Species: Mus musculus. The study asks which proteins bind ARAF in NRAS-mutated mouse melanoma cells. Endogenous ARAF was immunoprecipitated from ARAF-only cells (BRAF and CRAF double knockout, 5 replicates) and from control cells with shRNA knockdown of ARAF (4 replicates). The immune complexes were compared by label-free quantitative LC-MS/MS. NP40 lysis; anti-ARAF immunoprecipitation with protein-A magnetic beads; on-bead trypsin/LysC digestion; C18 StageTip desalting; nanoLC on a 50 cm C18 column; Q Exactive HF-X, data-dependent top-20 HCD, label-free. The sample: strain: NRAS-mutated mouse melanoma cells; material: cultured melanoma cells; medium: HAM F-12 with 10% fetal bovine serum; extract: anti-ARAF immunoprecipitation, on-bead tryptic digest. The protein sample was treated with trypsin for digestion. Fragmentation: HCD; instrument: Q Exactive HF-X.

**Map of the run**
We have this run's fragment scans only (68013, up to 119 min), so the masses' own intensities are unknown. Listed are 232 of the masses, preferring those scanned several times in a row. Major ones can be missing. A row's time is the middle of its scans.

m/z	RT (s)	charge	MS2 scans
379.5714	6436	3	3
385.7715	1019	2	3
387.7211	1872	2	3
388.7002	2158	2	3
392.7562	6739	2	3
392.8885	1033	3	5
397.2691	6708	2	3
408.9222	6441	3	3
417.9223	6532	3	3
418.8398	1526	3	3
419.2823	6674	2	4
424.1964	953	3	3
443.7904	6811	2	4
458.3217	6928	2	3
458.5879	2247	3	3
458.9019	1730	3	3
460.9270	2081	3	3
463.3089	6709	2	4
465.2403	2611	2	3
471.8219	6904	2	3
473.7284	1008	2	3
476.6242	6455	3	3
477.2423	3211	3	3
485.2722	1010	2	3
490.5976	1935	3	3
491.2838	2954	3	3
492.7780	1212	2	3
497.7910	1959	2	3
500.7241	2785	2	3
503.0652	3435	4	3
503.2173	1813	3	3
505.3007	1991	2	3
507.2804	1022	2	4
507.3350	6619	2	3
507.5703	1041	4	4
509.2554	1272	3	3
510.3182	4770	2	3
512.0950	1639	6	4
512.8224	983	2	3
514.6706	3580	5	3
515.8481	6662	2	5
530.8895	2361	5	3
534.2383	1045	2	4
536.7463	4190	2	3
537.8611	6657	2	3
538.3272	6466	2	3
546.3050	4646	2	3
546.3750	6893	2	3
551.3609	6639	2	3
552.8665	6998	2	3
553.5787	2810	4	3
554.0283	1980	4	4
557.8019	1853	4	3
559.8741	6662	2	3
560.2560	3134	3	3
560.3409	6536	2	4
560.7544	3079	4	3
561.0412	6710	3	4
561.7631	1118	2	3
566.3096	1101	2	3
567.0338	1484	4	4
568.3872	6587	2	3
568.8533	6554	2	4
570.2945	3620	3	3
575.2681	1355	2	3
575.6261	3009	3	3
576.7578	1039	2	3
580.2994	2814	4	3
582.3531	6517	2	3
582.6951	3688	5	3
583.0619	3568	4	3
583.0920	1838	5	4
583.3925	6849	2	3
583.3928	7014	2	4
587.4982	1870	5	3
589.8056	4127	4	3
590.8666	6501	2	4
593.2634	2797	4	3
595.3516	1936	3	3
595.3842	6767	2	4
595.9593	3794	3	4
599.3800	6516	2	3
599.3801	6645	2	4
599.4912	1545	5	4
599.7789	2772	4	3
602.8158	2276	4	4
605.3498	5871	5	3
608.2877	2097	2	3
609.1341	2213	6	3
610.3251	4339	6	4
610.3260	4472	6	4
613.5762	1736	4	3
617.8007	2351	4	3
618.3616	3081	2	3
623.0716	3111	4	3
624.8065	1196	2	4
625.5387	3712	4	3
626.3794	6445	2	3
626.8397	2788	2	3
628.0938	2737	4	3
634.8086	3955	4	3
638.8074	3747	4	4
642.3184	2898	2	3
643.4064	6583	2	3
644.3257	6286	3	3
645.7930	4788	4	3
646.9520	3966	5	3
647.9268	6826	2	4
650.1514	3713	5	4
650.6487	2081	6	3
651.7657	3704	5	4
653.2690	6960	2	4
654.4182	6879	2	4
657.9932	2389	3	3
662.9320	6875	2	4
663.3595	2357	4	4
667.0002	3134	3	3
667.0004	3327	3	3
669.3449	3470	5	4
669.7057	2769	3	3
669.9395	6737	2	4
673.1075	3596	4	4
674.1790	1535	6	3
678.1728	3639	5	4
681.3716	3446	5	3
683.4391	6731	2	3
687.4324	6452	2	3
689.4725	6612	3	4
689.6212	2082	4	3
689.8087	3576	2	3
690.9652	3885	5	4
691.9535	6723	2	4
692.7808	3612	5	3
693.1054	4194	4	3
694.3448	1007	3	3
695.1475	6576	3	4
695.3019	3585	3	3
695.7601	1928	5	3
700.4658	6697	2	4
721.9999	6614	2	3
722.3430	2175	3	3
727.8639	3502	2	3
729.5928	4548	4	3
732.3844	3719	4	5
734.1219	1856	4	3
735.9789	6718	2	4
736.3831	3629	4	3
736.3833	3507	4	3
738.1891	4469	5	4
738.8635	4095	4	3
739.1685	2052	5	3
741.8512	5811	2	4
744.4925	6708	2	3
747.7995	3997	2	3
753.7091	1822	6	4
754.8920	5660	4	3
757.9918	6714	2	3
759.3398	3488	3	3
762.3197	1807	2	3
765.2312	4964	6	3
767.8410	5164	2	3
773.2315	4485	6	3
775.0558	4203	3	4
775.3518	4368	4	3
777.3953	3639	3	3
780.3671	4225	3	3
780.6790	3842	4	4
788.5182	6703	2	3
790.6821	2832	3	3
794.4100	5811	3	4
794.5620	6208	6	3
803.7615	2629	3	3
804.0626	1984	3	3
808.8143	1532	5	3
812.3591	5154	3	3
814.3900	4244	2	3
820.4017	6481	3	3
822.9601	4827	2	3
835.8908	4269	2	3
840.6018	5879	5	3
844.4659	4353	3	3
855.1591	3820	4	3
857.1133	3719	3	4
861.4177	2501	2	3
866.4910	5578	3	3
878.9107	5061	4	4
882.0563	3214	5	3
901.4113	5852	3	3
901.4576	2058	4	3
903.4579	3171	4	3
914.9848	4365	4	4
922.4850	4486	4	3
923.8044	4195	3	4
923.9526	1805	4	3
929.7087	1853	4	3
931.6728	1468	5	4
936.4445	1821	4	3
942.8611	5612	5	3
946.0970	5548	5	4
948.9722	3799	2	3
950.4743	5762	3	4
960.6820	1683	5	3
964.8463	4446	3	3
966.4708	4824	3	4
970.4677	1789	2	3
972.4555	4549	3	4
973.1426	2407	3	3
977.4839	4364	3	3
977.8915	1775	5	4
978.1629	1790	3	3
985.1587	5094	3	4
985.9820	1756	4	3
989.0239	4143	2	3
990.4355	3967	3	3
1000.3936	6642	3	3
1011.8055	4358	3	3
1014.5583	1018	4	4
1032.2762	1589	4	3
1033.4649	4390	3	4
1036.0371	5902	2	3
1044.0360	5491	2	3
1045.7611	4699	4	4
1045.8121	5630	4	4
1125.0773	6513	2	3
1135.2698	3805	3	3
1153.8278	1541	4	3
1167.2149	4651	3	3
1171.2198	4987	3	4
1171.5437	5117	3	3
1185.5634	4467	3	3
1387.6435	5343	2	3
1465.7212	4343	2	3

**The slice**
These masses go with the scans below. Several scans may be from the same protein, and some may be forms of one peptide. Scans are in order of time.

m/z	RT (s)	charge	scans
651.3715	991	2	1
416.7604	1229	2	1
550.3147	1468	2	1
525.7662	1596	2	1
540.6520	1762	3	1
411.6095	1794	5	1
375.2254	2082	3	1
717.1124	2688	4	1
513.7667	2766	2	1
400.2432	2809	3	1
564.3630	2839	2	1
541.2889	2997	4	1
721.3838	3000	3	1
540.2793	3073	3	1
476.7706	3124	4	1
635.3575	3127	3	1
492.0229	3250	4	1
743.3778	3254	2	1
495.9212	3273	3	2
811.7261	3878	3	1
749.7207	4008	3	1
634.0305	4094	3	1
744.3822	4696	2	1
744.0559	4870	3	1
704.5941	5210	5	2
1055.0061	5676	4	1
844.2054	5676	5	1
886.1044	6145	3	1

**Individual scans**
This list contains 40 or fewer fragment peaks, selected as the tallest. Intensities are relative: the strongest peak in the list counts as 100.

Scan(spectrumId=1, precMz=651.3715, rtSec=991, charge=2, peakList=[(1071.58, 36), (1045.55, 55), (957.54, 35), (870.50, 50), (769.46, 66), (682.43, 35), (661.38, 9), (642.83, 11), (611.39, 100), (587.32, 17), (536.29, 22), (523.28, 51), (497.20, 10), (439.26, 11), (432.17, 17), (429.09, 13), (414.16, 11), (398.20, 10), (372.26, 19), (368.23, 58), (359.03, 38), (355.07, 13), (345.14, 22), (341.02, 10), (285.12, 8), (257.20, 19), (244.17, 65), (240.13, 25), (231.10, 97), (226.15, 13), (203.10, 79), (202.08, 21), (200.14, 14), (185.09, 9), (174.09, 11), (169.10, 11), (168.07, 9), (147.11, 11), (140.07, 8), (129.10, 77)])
Sequence: KKPATDGMAVRK (0.90)
Protein: Histone deacetylase complex subunit SAP130 (Sap130, Q8BIH0)
Identified fragments: y1-H2O = 129.10, y1 = 147.11, b2 = 257.20, y10 2+ = 523.28, y11 2+ = 587.32, y6 = 661.38, y10 = 1045.55
Apparently also in the isolation window: TENSTSAPAAKPK (2+), giving b2 = 231.10, y2 = 244.17, b3 = 345.14, y3 = 372.26, b4 = 432.17, y6 = 611.39, y7 = 682.43, y8 = 769.46, y9 = 870.50, y10 = 957.54, y11 = 1071.58

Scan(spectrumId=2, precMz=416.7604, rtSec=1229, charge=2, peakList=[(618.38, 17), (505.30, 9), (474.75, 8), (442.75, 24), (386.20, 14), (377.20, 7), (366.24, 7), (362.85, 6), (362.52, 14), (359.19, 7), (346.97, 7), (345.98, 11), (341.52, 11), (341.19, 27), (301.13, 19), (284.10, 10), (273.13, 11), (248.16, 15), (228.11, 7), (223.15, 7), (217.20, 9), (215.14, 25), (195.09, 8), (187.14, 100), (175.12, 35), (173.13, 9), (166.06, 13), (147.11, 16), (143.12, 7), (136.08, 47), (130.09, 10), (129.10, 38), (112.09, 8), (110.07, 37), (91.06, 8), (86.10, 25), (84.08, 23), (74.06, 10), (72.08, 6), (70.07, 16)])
Sequence: TLLKETK (0.99)
Protein: Transcription elongation regulator 1 (Tcerg1, Q8CGF7)
Identified fragments: a1 = 74.06, K-NH3 immonium = 84.08, L/I immonium = 86.10, y1-H2O = 129.10, y1-NH3 = 130.09, y1 = 147.11, a2 = 187.14, b2 = 215.14, y2 = 248.16, y3-H2O = 359.19, y6 2+ = 366.24, y3 = 377.20, y4 = 505.30, y5 = 618.38

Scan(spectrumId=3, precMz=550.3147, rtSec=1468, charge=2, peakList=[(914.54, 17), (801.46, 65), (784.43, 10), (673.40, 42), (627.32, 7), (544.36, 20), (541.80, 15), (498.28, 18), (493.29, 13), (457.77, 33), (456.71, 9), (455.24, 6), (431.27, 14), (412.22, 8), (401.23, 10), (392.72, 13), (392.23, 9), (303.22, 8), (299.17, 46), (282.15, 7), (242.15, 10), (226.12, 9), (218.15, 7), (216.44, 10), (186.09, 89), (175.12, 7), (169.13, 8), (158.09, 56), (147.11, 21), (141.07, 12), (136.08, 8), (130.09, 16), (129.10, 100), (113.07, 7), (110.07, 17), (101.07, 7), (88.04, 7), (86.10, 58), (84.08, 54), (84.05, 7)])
Sequence: NAIQEIQRK (0.99)
Protein: Cullin-3 (Cul3, Q9JLV5)
Identified fragments: E-H2O immonium = 84.05, K-NH3 immonium = 84.08, L/I immonium = 86.10, Q immonium = 101.07, y1-H2O = 129.10, y1-NH3 = 130.09, y1 = 147.11, a2 = 158.09, b2 = 186.09, internal IQ = 242.15, b3-NH3 = 282.15, b3 = 299.17, y2 = 303.22, y6-H2O 2+ = 392.23, y6-NH3 2+ = 392.72, y6 2+ = 401.23, y3 = 431.27, y7 2+ = 457.77, y8 2+ = 493.29, precursor-NH3 2+ = 541.80, y4 = 544.36, y5 = 673.40, y6-NH3 = 784.43, y6 = 801.46, y7 = 914.54

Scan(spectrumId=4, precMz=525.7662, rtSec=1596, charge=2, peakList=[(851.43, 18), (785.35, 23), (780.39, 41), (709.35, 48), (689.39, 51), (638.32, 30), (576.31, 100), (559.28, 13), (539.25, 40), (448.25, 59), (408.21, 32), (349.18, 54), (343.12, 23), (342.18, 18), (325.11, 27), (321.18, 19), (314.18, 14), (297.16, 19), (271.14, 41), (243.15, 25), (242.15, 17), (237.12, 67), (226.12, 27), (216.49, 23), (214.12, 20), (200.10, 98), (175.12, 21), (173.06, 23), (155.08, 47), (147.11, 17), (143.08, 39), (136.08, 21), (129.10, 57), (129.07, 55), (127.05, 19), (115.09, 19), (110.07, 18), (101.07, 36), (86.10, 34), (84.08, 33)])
Sequence: GAAAAAVMSSSK (0.99)
Protein: Histone deacetylase complex subunit SAP130 (Sap130, Q8BIH0)
Identified fragments: K-NH3 immonium = 84.08, a2 = 101.07, b2 = 129.07, y1-H2O = 129.10, y1 = 147.11, b3 = 200.10, internal AAA = 214.12, internal AAV = 242.15, a4 = 243.15, b4 = 271.14, a5 = 314.18, y3 = 321.18, b5 = 342.18, y4 = 408.21, y5 = 539.25, y6 = 638.32, y7 = 709.35, y8 = 780.39, y9 = 851.43

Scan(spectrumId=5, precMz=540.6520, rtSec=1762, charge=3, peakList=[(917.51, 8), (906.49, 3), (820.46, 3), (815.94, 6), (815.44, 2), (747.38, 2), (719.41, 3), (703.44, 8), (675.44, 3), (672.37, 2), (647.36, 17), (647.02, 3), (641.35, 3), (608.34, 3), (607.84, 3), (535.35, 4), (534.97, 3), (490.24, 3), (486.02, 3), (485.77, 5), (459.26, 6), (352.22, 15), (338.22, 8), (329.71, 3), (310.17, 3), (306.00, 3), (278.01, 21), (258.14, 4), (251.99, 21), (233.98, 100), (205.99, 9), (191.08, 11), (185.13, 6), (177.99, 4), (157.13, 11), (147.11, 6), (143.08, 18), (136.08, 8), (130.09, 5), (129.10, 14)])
Sequence: KLRHPAPTMLSIQK (0.90)
Protein: Transcription elongation regulator 1 (Tcerg1, Q8CGF7)
Identified fragments: y1-H2O = 129.10, y1-NH3 = 130.09, y1 = 147.11, y2-NH3 = 258.14, b6 2+ = 352.22, y8 2+ = 459.26, y9-H2O 2+ = 485.77, precursor-NH3 3+ = 534.97, b4 = 535.35, b11-H2O 2+ = 607.84, b11-NH3 2+ = 608.34, a6 = 675.44, b6 = 703.44, y6 = 719.41, y7 = 820.46, y8 = 917.51

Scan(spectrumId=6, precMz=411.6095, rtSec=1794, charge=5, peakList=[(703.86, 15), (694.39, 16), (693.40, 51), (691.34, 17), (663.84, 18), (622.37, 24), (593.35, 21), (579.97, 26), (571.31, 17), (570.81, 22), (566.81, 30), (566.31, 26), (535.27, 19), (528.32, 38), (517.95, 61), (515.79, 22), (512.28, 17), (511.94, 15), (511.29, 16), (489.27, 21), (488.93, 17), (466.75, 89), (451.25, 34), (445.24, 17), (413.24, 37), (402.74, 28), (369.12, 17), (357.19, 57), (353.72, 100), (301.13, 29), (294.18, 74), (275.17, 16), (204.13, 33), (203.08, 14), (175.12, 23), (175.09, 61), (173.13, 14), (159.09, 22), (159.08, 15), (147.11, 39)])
Sequence: AMNGESLDGRQIRVDHAGK (0.99)
Protein: RNA-binding protein 3 (Rbm3, O89086)
Identified fragments: y1 = 147.11, a2 = 175.09, b2 = 203.08, y2 = 204.13, y3 = 275.17, y12 3+ = 451.25, y13 3+ = 488.93, y13 3+ isotope = 489.27, y14 3+ = 517.95, y16 3+ = 579.97

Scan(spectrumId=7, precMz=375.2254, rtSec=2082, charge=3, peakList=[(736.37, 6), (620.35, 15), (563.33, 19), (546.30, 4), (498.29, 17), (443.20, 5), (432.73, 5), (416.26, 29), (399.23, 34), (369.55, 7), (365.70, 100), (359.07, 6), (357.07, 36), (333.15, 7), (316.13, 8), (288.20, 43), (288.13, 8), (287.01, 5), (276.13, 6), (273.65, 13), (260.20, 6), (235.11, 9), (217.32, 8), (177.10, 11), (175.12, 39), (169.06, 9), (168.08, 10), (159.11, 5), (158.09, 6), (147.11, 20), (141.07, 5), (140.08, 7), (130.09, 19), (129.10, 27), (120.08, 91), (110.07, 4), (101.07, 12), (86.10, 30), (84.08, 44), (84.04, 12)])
Sequence: KFRTPSFLK (0.90)
Protein: Alpha-adducin (Add1, Q9QYC0) (or a close relative)
Identified fragments: K-NH3 immonium = 84.08, L/I immonium = 86.10, F immonium = 120.08, y1-H2O = 129.10, y1-NH3 = 130.09, y1 = 147.11, y2 = 260.20, precursor-NH3 3+ = 369.55, b7 2+ = 432.73, y8 2+ = 498.29

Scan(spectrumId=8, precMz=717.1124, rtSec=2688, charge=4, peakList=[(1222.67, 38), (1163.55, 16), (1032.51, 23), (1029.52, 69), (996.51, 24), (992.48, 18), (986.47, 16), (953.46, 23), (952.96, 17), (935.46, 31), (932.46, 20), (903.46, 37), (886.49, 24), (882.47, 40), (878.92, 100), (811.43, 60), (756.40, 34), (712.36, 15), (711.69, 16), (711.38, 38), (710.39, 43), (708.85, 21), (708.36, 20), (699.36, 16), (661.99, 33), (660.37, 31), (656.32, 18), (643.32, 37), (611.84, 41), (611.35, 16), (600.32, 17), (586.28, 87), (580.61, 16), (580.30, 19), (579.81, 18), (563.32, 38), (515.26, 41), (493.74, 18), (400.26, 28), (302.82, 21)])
Sequence: HSGRQLTLQHHMGSADLNATFYGPVK (0.90)
Protein: Cullin-3 (Cul3, Q9JLV5)
Identified fragments: y4 = 400.26, y5 = 563.32, b10 2+ = 579.81, b16 3+ = 586.28, b18 3+ = 661.99, y6 = 710.39, y7 = 811.43, b16 2+ = 878.92, y8 = 882.47, b17 2+ = 935.46, b18 2+ = 992.48, y9 = 996.51

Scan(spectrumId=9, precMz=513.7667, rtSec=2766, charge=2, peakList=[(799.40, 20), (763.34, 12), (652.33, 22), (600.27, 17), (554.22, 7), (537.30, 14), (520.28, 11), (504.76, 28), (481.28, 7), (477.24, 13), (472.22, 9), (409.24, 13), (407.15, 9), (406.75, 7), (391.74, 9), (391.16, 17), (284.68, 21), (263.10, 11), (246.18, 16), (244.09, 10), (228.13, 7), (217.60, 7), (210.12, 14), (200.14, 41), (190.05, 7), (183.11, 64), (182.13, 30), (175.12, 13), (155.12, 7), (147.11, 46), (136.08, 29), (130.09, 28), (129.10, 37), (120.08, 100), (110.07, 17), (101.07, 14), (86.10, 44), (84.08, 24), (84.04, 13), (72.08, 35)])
Sequence: QVFDQYVK (0.99)
Protein: Transcription elongation regulator 1 (Tcerg1, Q8CGF7)
Identified fragments: V immonium = 72.08, Q-NH3 immonium = 84.04, K-NH3 immonium = 84.08, a1 = 101.07, F immonium = 120.08, y1-H2O = 129.10, y1-NH3 = 130.09, Y immonium = 136.08, y1 = 147.11, a2 = 200.14, b2-H2O = 210.12, b2 = 228.13, internal DQ = 244.09, y2 = 246.18, internal FD = 263.10, internal DQY = 407.15, y3 = 409.24, b4-H2O = 472.22, precursor-H2O 2+ = 504.76, y4-NH3 = 520.28, y4 = 537.30, internal FDQY = 554.22, b5-H2O = 600.27, y5 = 652.33, b6-H2O = 763.34, y6 = 799.40

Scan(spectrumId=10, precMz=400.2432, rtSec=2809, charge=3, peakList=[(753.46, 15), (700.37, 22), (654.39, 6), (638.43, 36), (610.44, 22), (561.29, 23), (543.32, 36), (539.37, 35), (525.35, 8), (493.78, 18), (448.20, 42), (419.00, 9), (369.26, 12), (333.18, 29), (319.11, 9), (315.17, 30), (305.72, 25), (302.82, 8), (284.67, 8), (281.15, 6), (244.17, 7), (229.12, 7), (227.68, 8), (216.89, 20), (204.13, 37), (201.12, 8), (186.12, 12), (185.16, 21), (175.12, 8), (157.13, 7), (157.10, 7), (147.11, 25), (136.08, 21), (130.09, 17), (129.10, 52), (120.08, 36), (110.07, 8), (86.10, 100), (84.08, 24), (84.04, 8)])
Sequence: LVRIGVLDEGK (0.99)
Protein: Small ribosomal subunit protein uS4 (Rps9, Q6ZWN5)
Identified fragments: E-H2O immonium = 84.04, K-NH3 immonium = 84.08, L/I immonium = 86.10, y1-H2O = 129.10, y1-NH3 = 130.09, y1 = 147.11, internal GV = 157.10, a2 = 185.16, y2-H2O = 186.12, internal LD-CO = 201.12, y2 = 204.13, internal LD = 229.12, y5 2+ = 281.15, y3-H2O = 315.17, y3 = 333.18, b3 = 369.26, y4 = 448.20, y9 2+ = 493.78, b5 = 539.37, y10 2+ = 543.32, y5 = 561.29, a6 = 610.44, b6 = 638.43

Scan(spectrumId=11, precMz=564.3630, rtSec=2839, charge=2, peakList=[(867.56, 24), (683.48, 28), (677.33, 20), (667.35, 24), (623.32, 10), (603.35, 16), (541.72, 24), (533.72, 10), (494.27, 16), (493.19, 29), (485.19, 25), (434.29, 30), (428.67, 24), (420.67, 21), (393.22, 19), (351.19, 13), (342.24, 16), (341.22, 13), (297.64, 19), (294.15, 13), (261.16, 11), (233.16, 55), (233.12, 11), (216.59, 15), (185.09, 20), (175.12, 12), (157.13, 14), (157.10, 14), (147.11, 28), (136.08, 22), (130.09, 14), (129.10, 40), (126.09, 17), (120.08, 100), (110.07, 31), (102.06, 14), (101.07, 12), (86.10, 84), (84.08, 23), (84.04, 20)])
Sequence: FLPSPVVIKK (0.90)
Protein: Cullin-3 (Cul3, Q9JLV5)
Identified fragments: K-NH3 immonium = 84.08, L/I immonium = 86.10, F immonium = 120.08, y1-H2O = 129.10, y1-NH3 = 130.09, y1 = 147.11, internal PS-CO = 157.10, internal PS = 185.09, a2 = 233.16, b2 = 261.16, y6 2+ = 342.24, y8 2+ = 434.29, y6 = 683.48, y8 = 867.56

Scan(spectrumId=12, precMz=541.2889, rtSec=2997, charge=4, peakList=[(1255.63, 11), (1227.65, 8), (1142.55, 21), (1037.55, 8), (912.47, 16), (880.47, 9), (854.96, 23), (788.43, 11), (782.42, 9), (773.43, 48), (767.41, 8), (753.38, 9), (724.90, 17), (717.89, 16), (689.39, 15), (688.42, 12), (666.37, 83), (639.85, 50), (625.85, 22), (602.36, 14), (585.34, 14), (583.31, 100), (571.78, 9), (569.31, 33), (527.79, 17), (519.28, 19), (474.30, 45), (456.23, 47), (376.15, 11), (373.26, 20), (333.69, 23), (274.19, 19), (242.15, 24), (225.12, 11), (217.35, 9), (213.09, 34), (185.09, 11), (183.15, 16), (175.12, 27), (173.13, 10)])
Sequence: IQPDYPPERSSLIPISGHR (0.99)
Protein: Histone deacetylase complex subunit SAP130 (Sap130, Q8BIH0)
Identified fragments: y1 = 175.12, b2-NH3 = 225.12, b2 = 242.15, y6 2+ = 333.69, internal PDY = 376.15, y4 = 456.23, y5 = 569.31, y6 = 666.37, y13 2+ = 724.90, y14 2+ = 773.43, y15 2+ = 854.96, y16 2+ = 912.47
Apparently also in the isolation window: ILFRGTPHDQLVGEQTVVR (4+), giving y2 = 274.19, y3 = 373.26, y4 = 474.30, y5 = 602.36, y7 = 788.43, b9 = 1037.55

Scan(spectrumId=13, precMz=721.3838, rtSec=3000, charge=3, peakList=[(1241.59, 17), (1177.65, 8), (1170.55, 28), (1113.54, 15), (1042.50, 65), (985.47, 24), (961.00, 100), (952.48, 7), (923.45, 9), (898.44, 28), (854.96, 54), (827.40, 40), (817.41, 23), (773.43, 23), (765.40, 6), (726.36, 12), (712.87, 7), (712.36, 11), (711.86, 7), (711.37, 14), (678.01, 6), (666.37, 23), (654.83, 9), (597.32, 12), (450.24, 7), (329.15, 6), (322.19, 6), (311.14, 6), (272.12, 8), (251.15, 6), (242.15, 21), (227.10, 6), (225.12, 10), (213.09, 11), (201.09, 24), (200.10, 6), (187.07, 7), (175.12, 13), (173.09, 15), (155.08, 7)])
The same neutral mass as scan 12, at another charge and at about the same time. Shared peaks include that scan's b2, y1, y6, y14 2+ and y15 2+.
Sequence: IQPDYPPERSSLIPISGHR (0.90)
Protein: Histone deacetylase complex subunit SAP130 (Sap130, Q8BIH0)
Identified fragments: y1 = 175.12, b2-NH3 = 225.12, b2 = 242.15, y6 = 666.37, y14 2+ = 773.43, y15 2+ = 854.96, y17-NH3 2+ = 952.48, y17 2+ = 961.00

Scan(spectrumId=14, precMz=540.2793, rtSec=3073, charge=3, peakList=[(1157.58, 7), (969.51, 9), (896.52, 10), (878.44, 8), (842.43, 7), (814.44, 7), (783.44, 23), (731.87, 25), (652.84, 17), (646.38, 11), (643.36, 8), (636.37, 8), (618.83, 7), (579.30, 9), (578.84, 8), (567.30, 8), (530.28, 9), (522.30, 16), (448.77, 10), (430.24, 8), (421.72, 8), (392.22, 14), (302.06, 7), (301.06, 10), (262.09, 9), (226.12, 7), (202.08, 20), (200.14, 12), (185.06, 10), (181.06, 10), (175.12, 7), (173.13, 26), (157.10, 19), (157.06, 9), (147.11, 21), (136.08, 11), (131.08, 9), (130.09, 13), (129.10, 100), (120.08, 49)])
Sequence: GVSAFSTWEKELHK (0.90)
Protein: Transcription elongation regulator 1 (Tcerg1, Q8CGF7) (or a close relative)
Identified fragments: F immonium = 120.08, a2 = 129.10, y1-NH3 = 130.09, y1 = 147.11, b2 = 157.10, b3-H2O = 226.12, y6 2+ = 392.22, y9 2+ = 579.30, y10 2+ = 652.84, y12 2+ = 731.87, y6 = 783.44, y7 = 969.51, y9 = 1157.58

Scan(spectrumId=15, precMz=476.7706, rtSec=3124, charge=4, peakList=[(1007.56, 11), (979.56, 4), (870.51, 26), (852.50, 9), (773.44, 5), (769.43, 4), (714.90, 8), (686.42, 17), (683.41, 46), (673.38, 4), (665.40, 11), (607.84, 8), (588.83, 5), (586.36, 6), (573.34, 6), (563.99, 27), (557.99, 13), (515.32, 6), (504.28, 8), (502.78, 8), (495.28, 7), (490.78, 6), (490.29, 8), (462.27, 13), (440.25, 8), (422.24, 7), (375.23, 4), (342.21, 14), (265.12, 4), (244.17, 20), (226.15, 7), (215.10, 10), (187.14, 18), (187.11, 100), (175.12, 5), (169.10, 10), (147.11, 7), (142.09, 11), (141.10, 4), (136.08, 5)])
Sequence: DVTTRITLPSHPALGTPK (0.90)
Protein: Histone deacetylase complex subunit SAP130 (Sap130, Q8BIH0)
Identified fragments: internal PA-CO = 141.10, y1 = 147.11, internal PA = 169.10, a2 = 187.11, b2 = 215.10, y2-H2O = 226.15, y2 = 244.17, y7 2+ = 342.21, internal PALGT = 440.25, y10 2+ = 502.78, y5 = 515.32, y16 3+ = 563.99, y6 = 586.36, y7-H2O = 665.40, y7 = 683.41, b9-H2O = 979.56

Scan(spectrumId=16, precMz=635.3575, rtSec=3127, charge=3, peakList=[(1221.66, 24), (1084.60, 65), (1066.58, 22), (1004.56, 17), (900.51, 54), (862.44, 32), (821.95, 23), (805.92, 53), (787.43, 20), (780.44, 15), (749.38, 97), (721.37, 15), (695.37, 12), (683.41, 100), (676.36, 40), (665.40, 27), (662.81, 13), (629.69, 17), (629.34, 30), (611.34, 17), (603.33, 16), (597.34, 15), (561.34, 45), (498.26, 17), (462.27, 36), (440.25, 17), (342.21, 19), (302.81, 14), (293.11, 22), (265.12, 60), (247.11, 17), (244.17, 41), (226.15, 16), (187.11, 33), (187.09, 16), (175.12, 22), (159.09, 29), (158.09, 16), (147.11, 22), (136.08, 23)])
Same neutral mass as scan 15, in a different charge state and at about the same time. Recurring here: scan 15's y1, y2, y7 and y7 2+.
Sequence: DVTTRITLPSHPALGTPK (0.90)
Protein: Histone deacetylase complex subunit SAP130 (Sap130, Q8BIH0)
Identified fragments: y1 = 147.11, a2 = 187.11, y2-H2O = 226.15, y2 = 244.17, y7 2+ = 342.21, internal PALGT = 440.25, b11 2+ = 611.34, precursor-NH3 3+ = 629.69, y7-H2O = 665.40, y7 = 683.41, b13 2+ = 695.37, b15 2+ = 780.44, b7 = 787.43, b16-H2O 2+ = 821.95, b8 = 900.51, y10 = 1004.56, b10-H2O = 1066.58, b10 = 1084.60, b11 = 1221.66
Apparently also in the isolation window: EYIGHRDGIWDVSVTR (3+), giving y1 = 175.12, b2 = 293.11, y4 = 462.27, y5 = 561.34, y6 = 676.36, y7 = 862.44

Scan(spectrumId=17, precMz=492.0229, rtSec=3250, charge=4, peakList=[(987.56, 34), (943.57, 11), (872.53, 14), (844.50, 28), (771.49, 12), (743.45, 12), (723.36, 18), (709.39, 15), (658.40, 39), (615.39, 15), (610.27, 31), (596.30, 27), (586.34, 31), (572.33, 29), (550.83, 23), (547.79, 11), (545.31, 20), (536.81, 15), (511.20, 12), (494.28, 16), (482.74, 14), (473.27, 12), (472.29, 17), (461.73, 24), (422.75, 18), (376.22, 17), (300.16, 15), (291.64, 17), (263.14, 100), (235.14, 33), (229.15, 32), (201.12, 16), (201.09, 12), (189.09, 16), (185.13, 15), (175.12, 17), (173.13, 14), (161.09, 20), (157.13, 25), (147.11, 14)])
Sequence: MQHNVLVAEVTQQLKAR (0.99)
Protein: Cullin-3 (Cul3, Q9JLV5)
Identified fragments: y1 = 175.12, internal VAE = 300.16, y7 2+ = 422.75, y8 2+ = 472.29, b4 = 511.20, y9 2+ = 536.81, y10 2+ = 572.33, b5 = 610.27, y5 = 615.39, b6 = 723.36, y6 = 743.45, y7 = 844.50, y8 = 943.57

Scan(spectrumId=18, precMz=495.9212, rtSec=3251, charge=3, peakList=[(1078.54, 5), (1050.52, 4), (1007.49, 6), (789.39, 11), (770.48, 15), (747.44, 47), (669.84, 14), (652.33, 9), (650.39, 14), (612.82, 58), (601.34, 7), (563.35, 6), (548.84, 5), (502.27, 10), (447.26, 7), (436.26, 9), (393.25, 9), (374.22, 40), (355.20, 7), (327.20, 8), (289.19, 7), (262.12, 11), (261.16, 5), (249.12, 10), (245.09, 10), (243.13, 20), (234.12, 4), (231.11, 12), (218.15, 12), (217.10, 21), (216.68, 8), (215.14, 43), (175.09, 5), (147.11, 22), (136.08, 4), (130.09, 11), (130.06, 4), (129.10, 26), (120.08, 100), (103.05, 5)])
Sequence: FNPRATFSEFAAK (0.99)
Protein: Transcription elongation regulator 1 (Tcerg1, Q8CGF7)
Identified fragments: F immonium = 120.08, y1-H2O = 129.10, y1-NH3 = 130.09, y1 = 147.11, y2 = 218.15, internal TF-H2O = 231.11, a2 = 234.12, b2-NH3 = 245.09, internal TF = 249.12, b2 = 262.12, y3 = 289.19, y4 = 436.26, y11 2+ = 612.82, y6 = 652.33, y12 2+ = 669.84

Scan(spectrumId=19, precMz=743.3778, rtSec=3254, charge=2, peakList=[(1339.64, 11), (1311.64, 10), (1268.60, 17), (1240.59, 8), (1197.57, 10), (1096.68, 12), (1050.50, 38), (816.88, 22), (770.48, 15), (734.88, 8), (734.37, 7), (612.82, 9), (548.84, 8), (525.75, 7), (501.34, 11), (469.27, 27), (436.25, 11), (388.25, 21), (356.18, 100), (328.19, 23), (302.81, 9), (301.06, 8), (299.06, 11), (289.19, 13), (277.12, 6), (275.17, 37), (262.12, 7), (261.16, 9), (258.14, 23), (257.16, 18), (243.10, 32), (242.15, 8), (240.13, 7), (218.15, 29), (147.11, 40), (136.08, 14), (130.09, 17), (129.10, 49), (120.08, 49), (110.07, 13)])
The same neutral mass as scan 18, in a different charge state and at about the same time. Shared peaks include that scan's b2, y1, y2, y3, y4 and y11 2+.
Sequence: FNPRATFSEFAAK (0.90)
Protein: Transcription elongation regulator 1 (Tcerg1, Q8CGF7)
Identified fragments: F immonium = 120.08, y1-H2O = 129.10, y1-NH3 = 130.09, y1 = 147.11, y2 = 218.15, b2 = 262.12, y3 = 289.19, y4 = 436.25, b9 2+ = 525.75, y11 2+ = 612.82, precursor-H2O 2+ = 734.37, b9 = 1050.50, b10 = 1197.57, b11 = 1268.60, a12 = 1311.64, b12 = 1339.64

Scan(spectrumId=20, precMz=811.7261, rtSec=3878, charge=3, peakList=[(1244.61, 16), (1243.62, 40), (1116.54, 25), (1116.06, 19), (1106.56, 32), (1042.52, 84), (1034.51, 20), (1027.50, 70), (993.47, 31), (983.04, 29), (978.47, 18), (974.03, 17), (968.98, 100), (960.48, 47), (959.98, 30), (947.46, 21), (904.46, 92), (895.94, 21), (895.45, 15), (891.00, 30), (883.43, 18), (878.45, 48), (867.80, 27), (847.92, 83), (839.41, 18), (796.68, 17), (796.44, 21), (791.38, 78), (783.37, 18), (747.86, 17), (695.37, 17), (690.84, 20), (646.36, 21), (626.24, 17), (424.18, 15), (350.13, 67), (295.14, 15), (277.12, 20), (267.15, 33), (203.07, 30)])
Sequence: SDFFELLSNHHLDSQSRWSK (0.99)
Protein: Transcription elongation regulator 1 (Tcerg1, Q8CGF7)
Identified fragments: b2 = 203.07, internal FF-CO = 267.15, internal FE = 277.12, internal FF = 295.14, b3 = 350.13, y11 2+ = 690.84, y12 2+ = 747.86, y13 2+ = 791.38, y14-NH3 2+ = 839.41, y14 2+ = 847.92, y7 = 878.45, y15-H2O 2+ = 895.45, y15 2+ = 904.46, y16-H2O 2+ = 959.98, y16-NH3 2+ = 960.48, y16 2+ = 968.98, y8 = 993.47, y17 2+ = 1042.52, y9 = 1106.56, y18 2+ = 1116.06, y10 = 1243.62

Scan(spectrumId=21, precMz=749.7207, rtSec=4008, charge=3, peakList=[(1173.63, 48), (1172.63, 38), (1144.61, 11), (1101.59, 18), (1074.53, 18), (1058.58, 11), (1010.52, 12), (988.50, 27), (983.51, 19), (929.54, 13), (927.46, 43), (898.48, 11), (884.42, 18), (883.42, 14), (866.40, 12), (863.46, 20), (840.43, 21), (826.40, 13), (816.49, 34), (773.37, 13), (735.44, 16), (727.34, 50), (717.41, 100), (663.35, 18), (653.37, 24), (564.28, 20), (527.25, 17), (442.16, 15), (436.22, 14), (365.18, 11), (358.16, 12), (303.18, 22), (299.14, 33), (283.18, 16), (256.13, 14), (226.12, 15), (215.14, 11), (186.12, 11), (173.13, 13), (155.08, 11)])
Sequence: ATTLAERSTGLAFSLYQAM[Oxidation]AK via the M+1 peak (0.90)
Protein: Serpin H1 (Serpinh1, P19324)
Identified fragments: b2-H2O = 155.08, b3-H2O = 256.13, y3 = 365.18, y4 = 436.22, y5 = 564.28, y6-CH4SO = 663.35, y6 = 727.34, y7 = 840.43, y8-CH4SO = 863.46, y8 = 927.46, b10 = 988.50, y9 = 1074.53, b11 = 1101.59, b12 = 1172.63, b12 isotope = 1173.63

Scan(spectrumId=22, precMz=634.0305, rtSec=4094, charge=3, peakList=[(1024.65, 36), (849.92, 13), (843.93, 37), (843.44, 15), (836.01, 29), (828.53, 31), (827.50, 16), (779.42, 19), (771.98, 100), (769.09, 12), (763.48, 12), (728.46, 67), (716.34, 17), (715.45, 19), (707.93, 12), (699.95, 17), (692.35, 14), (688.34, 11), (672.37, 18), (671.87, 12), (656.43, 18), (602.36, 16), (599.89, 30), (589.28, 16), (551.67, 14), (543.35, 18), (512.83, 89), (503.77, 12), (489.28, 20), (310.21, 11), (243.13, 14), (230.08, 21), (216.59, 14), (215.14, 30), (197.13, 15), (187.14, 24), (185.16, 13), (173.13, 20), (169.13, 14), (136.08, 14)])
Sequence: DNQSGSLLFIGRLVRPK (0.90)
Protein: Serpin H1 (Serpinh1, P19324)
Identified fragments: b2 = 230.08, y9 2+ = 543.35, y10 2+ = 599.89, y11 2+ = 656.43, y12 2+ = 699.95, y13 2+ = 728.46, y14 2+ = 771.98, y15 2+ = 836.01

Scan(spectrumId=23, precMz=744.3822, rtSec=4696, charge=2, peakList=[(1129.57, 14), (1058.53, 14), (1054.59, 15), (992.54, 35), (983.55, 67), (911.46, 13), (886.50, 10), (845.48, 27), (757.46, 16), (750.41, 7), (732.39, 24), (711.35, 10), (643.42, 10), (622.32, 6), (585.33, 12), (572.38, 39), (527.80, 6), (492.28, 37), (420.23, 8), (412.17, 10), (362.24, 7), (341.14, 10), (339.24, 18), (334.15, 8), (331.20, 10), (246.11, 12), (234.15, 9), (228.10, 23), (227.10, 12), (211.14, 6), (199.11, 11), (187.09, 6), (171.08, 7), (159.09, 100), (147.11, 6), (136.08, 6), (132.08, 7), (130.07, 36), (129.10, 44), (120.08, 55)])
Sequence: STGLAFSLYQAMAK (0.99)
Protein: Serpin H1 (Serpinh1, P19324)
Identified fragments: F immonium = 120.08, y1-H2O = 129.10, Y immonium = 136.08, y1 = 147.11, b2-H2O = 171.08, b3-H2O = 228.10, b3 = 246.11, y4 = 420.23, y6 = 711.35, y8 = 911.46, y9 = 1058.53, y10 = 1129.57
Apparently also in the isolation window: KEDLVFIFWAPENAPLKSK (3+), giving y2 = 234.15, y3 = 362.24, y5 = 572.38, b5 = 585.33, y6 = 643.42, b6 = 732.39, y7 = 757.46, b7 = 845.48, y8 = 886.50, y9 = 983.55, b8 = 992.54, y10 = 1054.59

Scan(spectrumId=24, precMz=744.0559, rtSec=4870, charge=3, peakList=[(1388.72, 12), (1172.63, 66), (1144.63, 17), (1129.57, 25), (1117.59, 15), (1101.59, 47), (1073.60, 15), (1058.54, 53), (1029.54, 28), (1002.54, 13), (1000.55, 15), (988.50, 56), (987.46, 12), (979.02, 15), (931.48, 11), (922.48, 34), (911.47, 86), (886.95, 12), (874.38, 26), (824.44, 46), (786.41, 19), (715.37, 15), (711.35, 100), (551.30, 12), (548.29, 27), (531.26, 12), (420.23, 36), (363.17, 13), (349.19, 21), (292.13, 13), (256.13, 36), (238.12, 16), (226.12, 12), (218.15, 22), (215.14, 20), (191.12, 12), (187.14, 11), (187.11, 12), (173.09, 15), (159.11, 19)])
Compared with scan 23, this peptide measures about 742.40 Da heavier. Shared peaks include that scan's y4, y6, y8, y9 and y10. Shifted by that mass: that scan's b3 to 988.50 (b10 here).
Sequence: ATTLAERSTGLAFSLYQAMAK (0.99)
Protein: Serpin H1 (Serpinh1, P19324)
Identified fragments: b2 = 173.09, internal TL-CO = 187.14, internal TL = 215.14, y2 = 218.15, b3-H2O = 256.13, internal YQ = 292.13, y3 = 349.19, internal YQA = 363.17, y4 = 420.23, y5-NH3 = 531.26, y5 = 548.29, b11 2+ = 551.30, y6 = 711.35, y7 = 824.44, y16 2+ = 886.95, y8 = 911.47, y17 2+ = 922.48, b9 = 931.48, y18 2+ = 979.02, b10 = 988.50, y19 2+ = 1029.54, y9 = 1058.54, a11 = 1073.60, b11 = 1101.59, y10 = 1129.57, a12 = 1144.63, b12 = 1172.63, b14-H2O = 1388.72

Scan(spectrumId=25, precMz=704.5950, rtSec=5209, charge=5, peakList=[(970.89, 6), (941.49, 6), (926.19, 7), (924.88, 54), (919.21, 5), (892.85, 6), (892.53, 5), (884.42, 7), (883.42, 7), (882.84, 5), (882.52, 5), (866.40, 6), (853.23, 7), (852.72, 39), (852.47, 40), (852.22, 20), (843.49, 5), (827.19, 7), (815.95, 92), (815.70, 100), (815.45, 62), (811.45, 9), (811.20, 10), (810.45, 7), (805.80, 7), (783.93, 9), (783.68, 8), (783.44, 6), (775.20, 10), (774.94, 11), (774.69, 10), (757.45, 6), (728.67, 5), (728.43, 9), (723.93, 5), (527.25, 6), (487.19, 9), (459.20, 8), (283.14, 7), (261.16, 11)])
Sequence: LFYADHPFIFLVRDNQSGSLLFIGRLVRPK (0.60)
Protein: Serpin H1 (Serpinh1, P19324), if the peptide is right
Identified fragments: b2 = 261.16, y21 3+ = 805.80, b13 2+ = 810.45, y22 3+ = 843.49, y23 3+ = 892.53, y24 3+ = 924.88

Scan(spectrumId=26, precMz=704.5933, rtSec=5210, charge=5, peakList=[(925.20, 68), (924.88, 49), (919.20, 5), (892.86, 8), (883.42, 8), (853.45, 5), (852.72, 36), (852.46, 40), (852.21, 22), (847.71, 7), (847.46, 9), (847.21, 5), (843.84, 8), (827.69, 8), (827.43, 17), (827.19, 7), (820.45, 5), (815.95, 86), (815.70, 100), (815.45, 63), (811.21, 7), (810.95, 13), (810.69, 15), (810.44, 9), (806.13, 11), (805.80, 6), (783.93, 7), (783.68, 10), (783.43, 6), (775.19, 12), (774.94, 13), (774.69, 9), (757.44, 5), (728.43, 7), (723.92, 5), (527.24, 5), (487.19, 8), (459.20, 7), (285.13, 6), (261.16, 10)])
Sequence: LFYADHPFIFLVRDNQSGSLLFIGRLVRPK (0.60)
Protein: Serpin H1 (Serpinh1, P19324), if the peptide is right
Identified fragments: b2 = 261.16, y21 3+ = 805.80, y21 3+ isotope = 806.13, b13 2+ = 810.44, b13 2+ isotope = 810.95, y24 3+ = 924.88

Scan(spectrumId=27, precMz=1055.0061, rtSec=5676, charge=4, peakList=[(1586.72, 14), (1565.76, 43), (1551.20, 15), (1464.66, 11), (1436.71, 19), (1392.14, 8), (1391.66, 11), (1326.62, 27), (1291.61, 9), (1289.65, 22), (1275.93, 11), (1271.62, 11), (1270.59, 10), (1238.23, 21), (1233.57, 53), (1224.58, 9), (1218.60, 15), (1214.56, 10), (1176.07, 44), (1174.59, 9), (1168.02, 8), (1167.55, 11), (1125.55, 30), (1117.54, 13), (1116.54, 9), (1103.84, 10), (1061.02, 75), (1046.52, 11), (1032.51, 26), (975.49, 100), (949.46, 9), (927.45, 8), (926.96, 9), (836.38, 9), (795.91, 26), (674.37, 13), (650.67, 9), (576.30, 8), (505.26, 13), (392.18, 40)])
Sequence: DLYLASVFHATAFEWDTEGNPFDQDIYGREELRSPK (0.90)
Protein: Serpin H1 (Serpinh1, P19324)
Identified fragments: b3 = 392.18, b4 = 505.26, b5 = 576.30, y16 3+ = 650.67, y11 2+ = 674.37, y13 2+ = 795.91, y15 2+ = 926.96, y16 2+ = 975.49, y17 2+ = 1032.51, b9 = 1046.52, y18 2+ = 1061.02, y19-H2O 2+ = 1116.54, y19 2+ = 1125.55, y20-NH3 2+ = 1167.55, y20 2+ = 1176.07, y31 3+ = 1214.56, b11 = 1218.60, y21-H2O 2+ = 1224.58, y21 2+ = 1233.57, y32 3+ = 1238.23, b12-H2O = 1271.62, y33 3+ = 1275.93, b12 = 1289.65, y22 2+ = 1326.62, b13 = 1436.71, y24 2+ = 1464.66, b14 = 1565.76

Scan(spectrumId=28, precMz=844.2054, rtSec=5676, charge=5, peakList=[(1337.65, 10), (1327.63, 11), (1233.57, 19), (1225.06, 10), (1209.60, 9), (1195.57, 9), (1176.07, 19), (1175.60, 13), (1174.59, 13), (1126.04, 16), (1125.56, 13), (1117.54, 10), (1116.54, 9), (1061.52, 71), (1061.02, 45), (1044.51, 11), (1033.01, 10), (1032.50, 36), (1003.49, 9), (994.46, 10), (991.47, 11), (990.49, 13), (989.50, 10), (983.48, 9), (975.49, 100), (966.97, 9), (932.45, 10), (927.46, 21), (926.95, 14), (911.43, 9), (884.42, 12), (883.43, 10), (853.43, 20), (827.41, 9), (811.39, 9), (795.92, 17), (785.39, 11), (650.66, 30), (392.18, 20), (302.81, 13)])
The same neutral mass as scan 27, at another charge and at about the same time. Recurring here: scan 27's y15 2+, y16 2+, y16 3+, y17 2+, y18 2+, y19 2+, y20 2+ and y21 2+.
Sequence: DLYLASVFHATAFEWDTEGNPFDQDIYGREELRSPK (0.90)
Protein: Serpin H1 (Serpinh1, P19324)
Identified fragments: b3 = 392.18, y16 3+ = 650.66, y13 2+ = 795.92, y14 2+ = 853.43, y15 2+ = 926.95, y16-NH3 2+ = 966.97, y16 2+ = 975.49, y17 2+ = 1032.50, y18 2+ = 1061.02, y18 2+ isotope = 1061.52, y19-H2O 2+ = 1116.54, y19 2+ = 1125.56, y20 2+ = 1176.07, y21-NH3 2+ = 1225.06, y21 2+ = 1233.57

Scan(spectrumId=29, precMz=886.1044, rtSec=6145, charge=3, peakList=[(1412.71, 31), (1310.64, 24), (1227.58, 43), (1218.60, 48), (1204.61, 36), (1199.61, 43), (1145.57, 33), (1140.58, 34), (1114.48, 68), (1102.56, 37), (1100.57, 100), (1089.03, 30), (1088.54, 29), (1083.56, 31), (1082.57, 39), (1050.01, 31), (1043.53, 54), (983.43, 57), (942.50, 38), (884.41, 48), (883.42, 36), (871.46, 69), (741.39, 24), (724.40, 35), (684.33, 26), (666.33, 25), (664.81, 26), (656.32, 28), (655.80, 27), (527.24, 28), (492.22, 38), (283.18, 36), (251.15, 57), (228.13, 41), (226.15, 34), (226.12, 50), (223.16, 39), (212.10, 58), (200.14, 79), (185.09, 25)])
Sequence: YGRSTTTTDMITEVGTAFSRLFTT (0.99)
Protein: ATP-dependent (S)-NAD(P)H-hydrate dehydratase (Naxd, Q9CZ42)
Identified fragments: b9 2+ = 492.22, b12-H2O 2+ = 655.80, b12 2+ = 664.81, b6 = 666.33, y6 = 724.40, y7 = 871.46, b17-H2O 2+ = 884.41, y8 = 942.50, b9 = 983.43, y9 = 1043.53, y10-H2O = 1082.57, y10-NH3 = 1083.56, b20 2+ = 1088.54, y10 = 1100.57, b10 = 1114.48, b22 2+ = 1218.60, b11 = 1227.58, y13-NH3 = 1412.71

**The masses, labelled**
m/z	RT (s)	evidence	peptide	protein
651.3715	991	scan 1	KKPATDGMAVRK	Sap130
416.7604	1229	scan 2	TLLKETK	Tcerg1
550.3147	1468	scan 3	NAIQEIQRK	Cul3
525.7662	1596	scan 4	GAAAAAVMSSSK	Sap130
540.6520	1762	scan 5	KLRHPAPTMLSIQK	Tcerg1
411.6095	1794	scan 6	AMNGESLDGRQIRVDHAGK	Rbm3
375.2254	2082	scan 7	KFRTPSFLK	Add1 (or a close relative)
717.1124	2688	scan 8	HSGRQLTLQHHMGSADLNATFYGPVK	Cul3
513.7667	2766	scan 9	QVFDQYVK	Tcerg1
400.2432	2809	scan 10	LVRIGVLDEGK	Rps9
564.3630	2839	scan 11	FLPSPVVIKK	Cul3
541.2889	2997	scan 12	IQPDYPPERSSLIPISGHR	Sap130
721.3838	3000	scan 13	IQPDYPPERSSLIPISGHR	Sap130
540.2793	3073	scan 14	GVSAFSTWEKELHK	Tcerg1 (or a close relative)
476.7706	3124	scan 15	DVTTRITLPSHPALGTPK	Sap130
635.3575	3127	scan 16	DVTTRITLPSHPALGTPK	Sap130
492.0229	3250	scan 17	MQHNVLVAEVTQQLKAR	Cul3
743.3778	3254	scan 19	FNPRATFSEFAAK	Tcerg1
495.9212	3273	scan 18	FNPRATFSEFAAK	Tcerg1
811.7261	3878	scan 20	SDFFELLSNHHLDSQSRWSK	Tcerg1
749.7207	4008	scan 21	ATTLAERSTGLAFSLYQAM[Oxidation]AK via the M+1 peak	Serpinh1
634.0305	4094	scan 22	DNQSGSLLFIGRLVRPK	Serpinh1
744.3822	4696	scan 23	STGLAFSLYQAMAK	Serpinh1
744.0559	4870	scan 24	ATTLAERSTGLAFSLYQAMAK	Serpinh1
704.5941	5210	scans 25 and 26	LFYADHPFIFLVRDNQSGSLLFIGRLVRPK (uncertain)	Serpinh1, if the peptide is right
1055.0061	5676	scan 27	DLYLASVFHATAFEWDTEGNPFDQDIYGREELRSPK	Serpinh1
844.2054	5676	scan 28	DLYLASVFHATAFEWDTEGNPFDQDIYGREELRSPK	Serpinh1
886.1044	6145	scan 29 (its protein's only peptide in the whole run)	YGRSTTTTDMITEVGTAFSRLFTT	Naxd (rests on one peptide)

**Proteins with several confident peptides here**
- Scans 1, 4, 12, 13, 15 and 16: 4 peptides of Histone deacetylase complex subunit SAP130 (Sap130, Q8BIH0). These scans cover residues 207-218, 314-331, 419-437 and 647-658 of its 1057 residues.
- Scans 2, 5, 9, 14, 18, 19 and 20: 6 peptides of Transcription elongation regulator 1 (Tcerg1, Q8CGF7). These scans cover residues 588-601, 676-689, 706-713, 743-755, 799-818 and 1023-1029 of its 1100 residues. 1 of the peptides could also come from a close relative.
- Scans 3, 8, 11 and 17: 4 peptides of Cullin-3 (Cul3, Q9JLV5). These scans cover residues 39-47, 543-568 and 717-743 of its 768 residues.
- Scans 21, 22, 23, 24, 27 and 28: 4 peptides of Serpin H1 (Serpinh1, P19324). These scans cover residues 39-59, 344-379 and 393-409 of its 417 residues. Scans 25 and 26 may belong here too.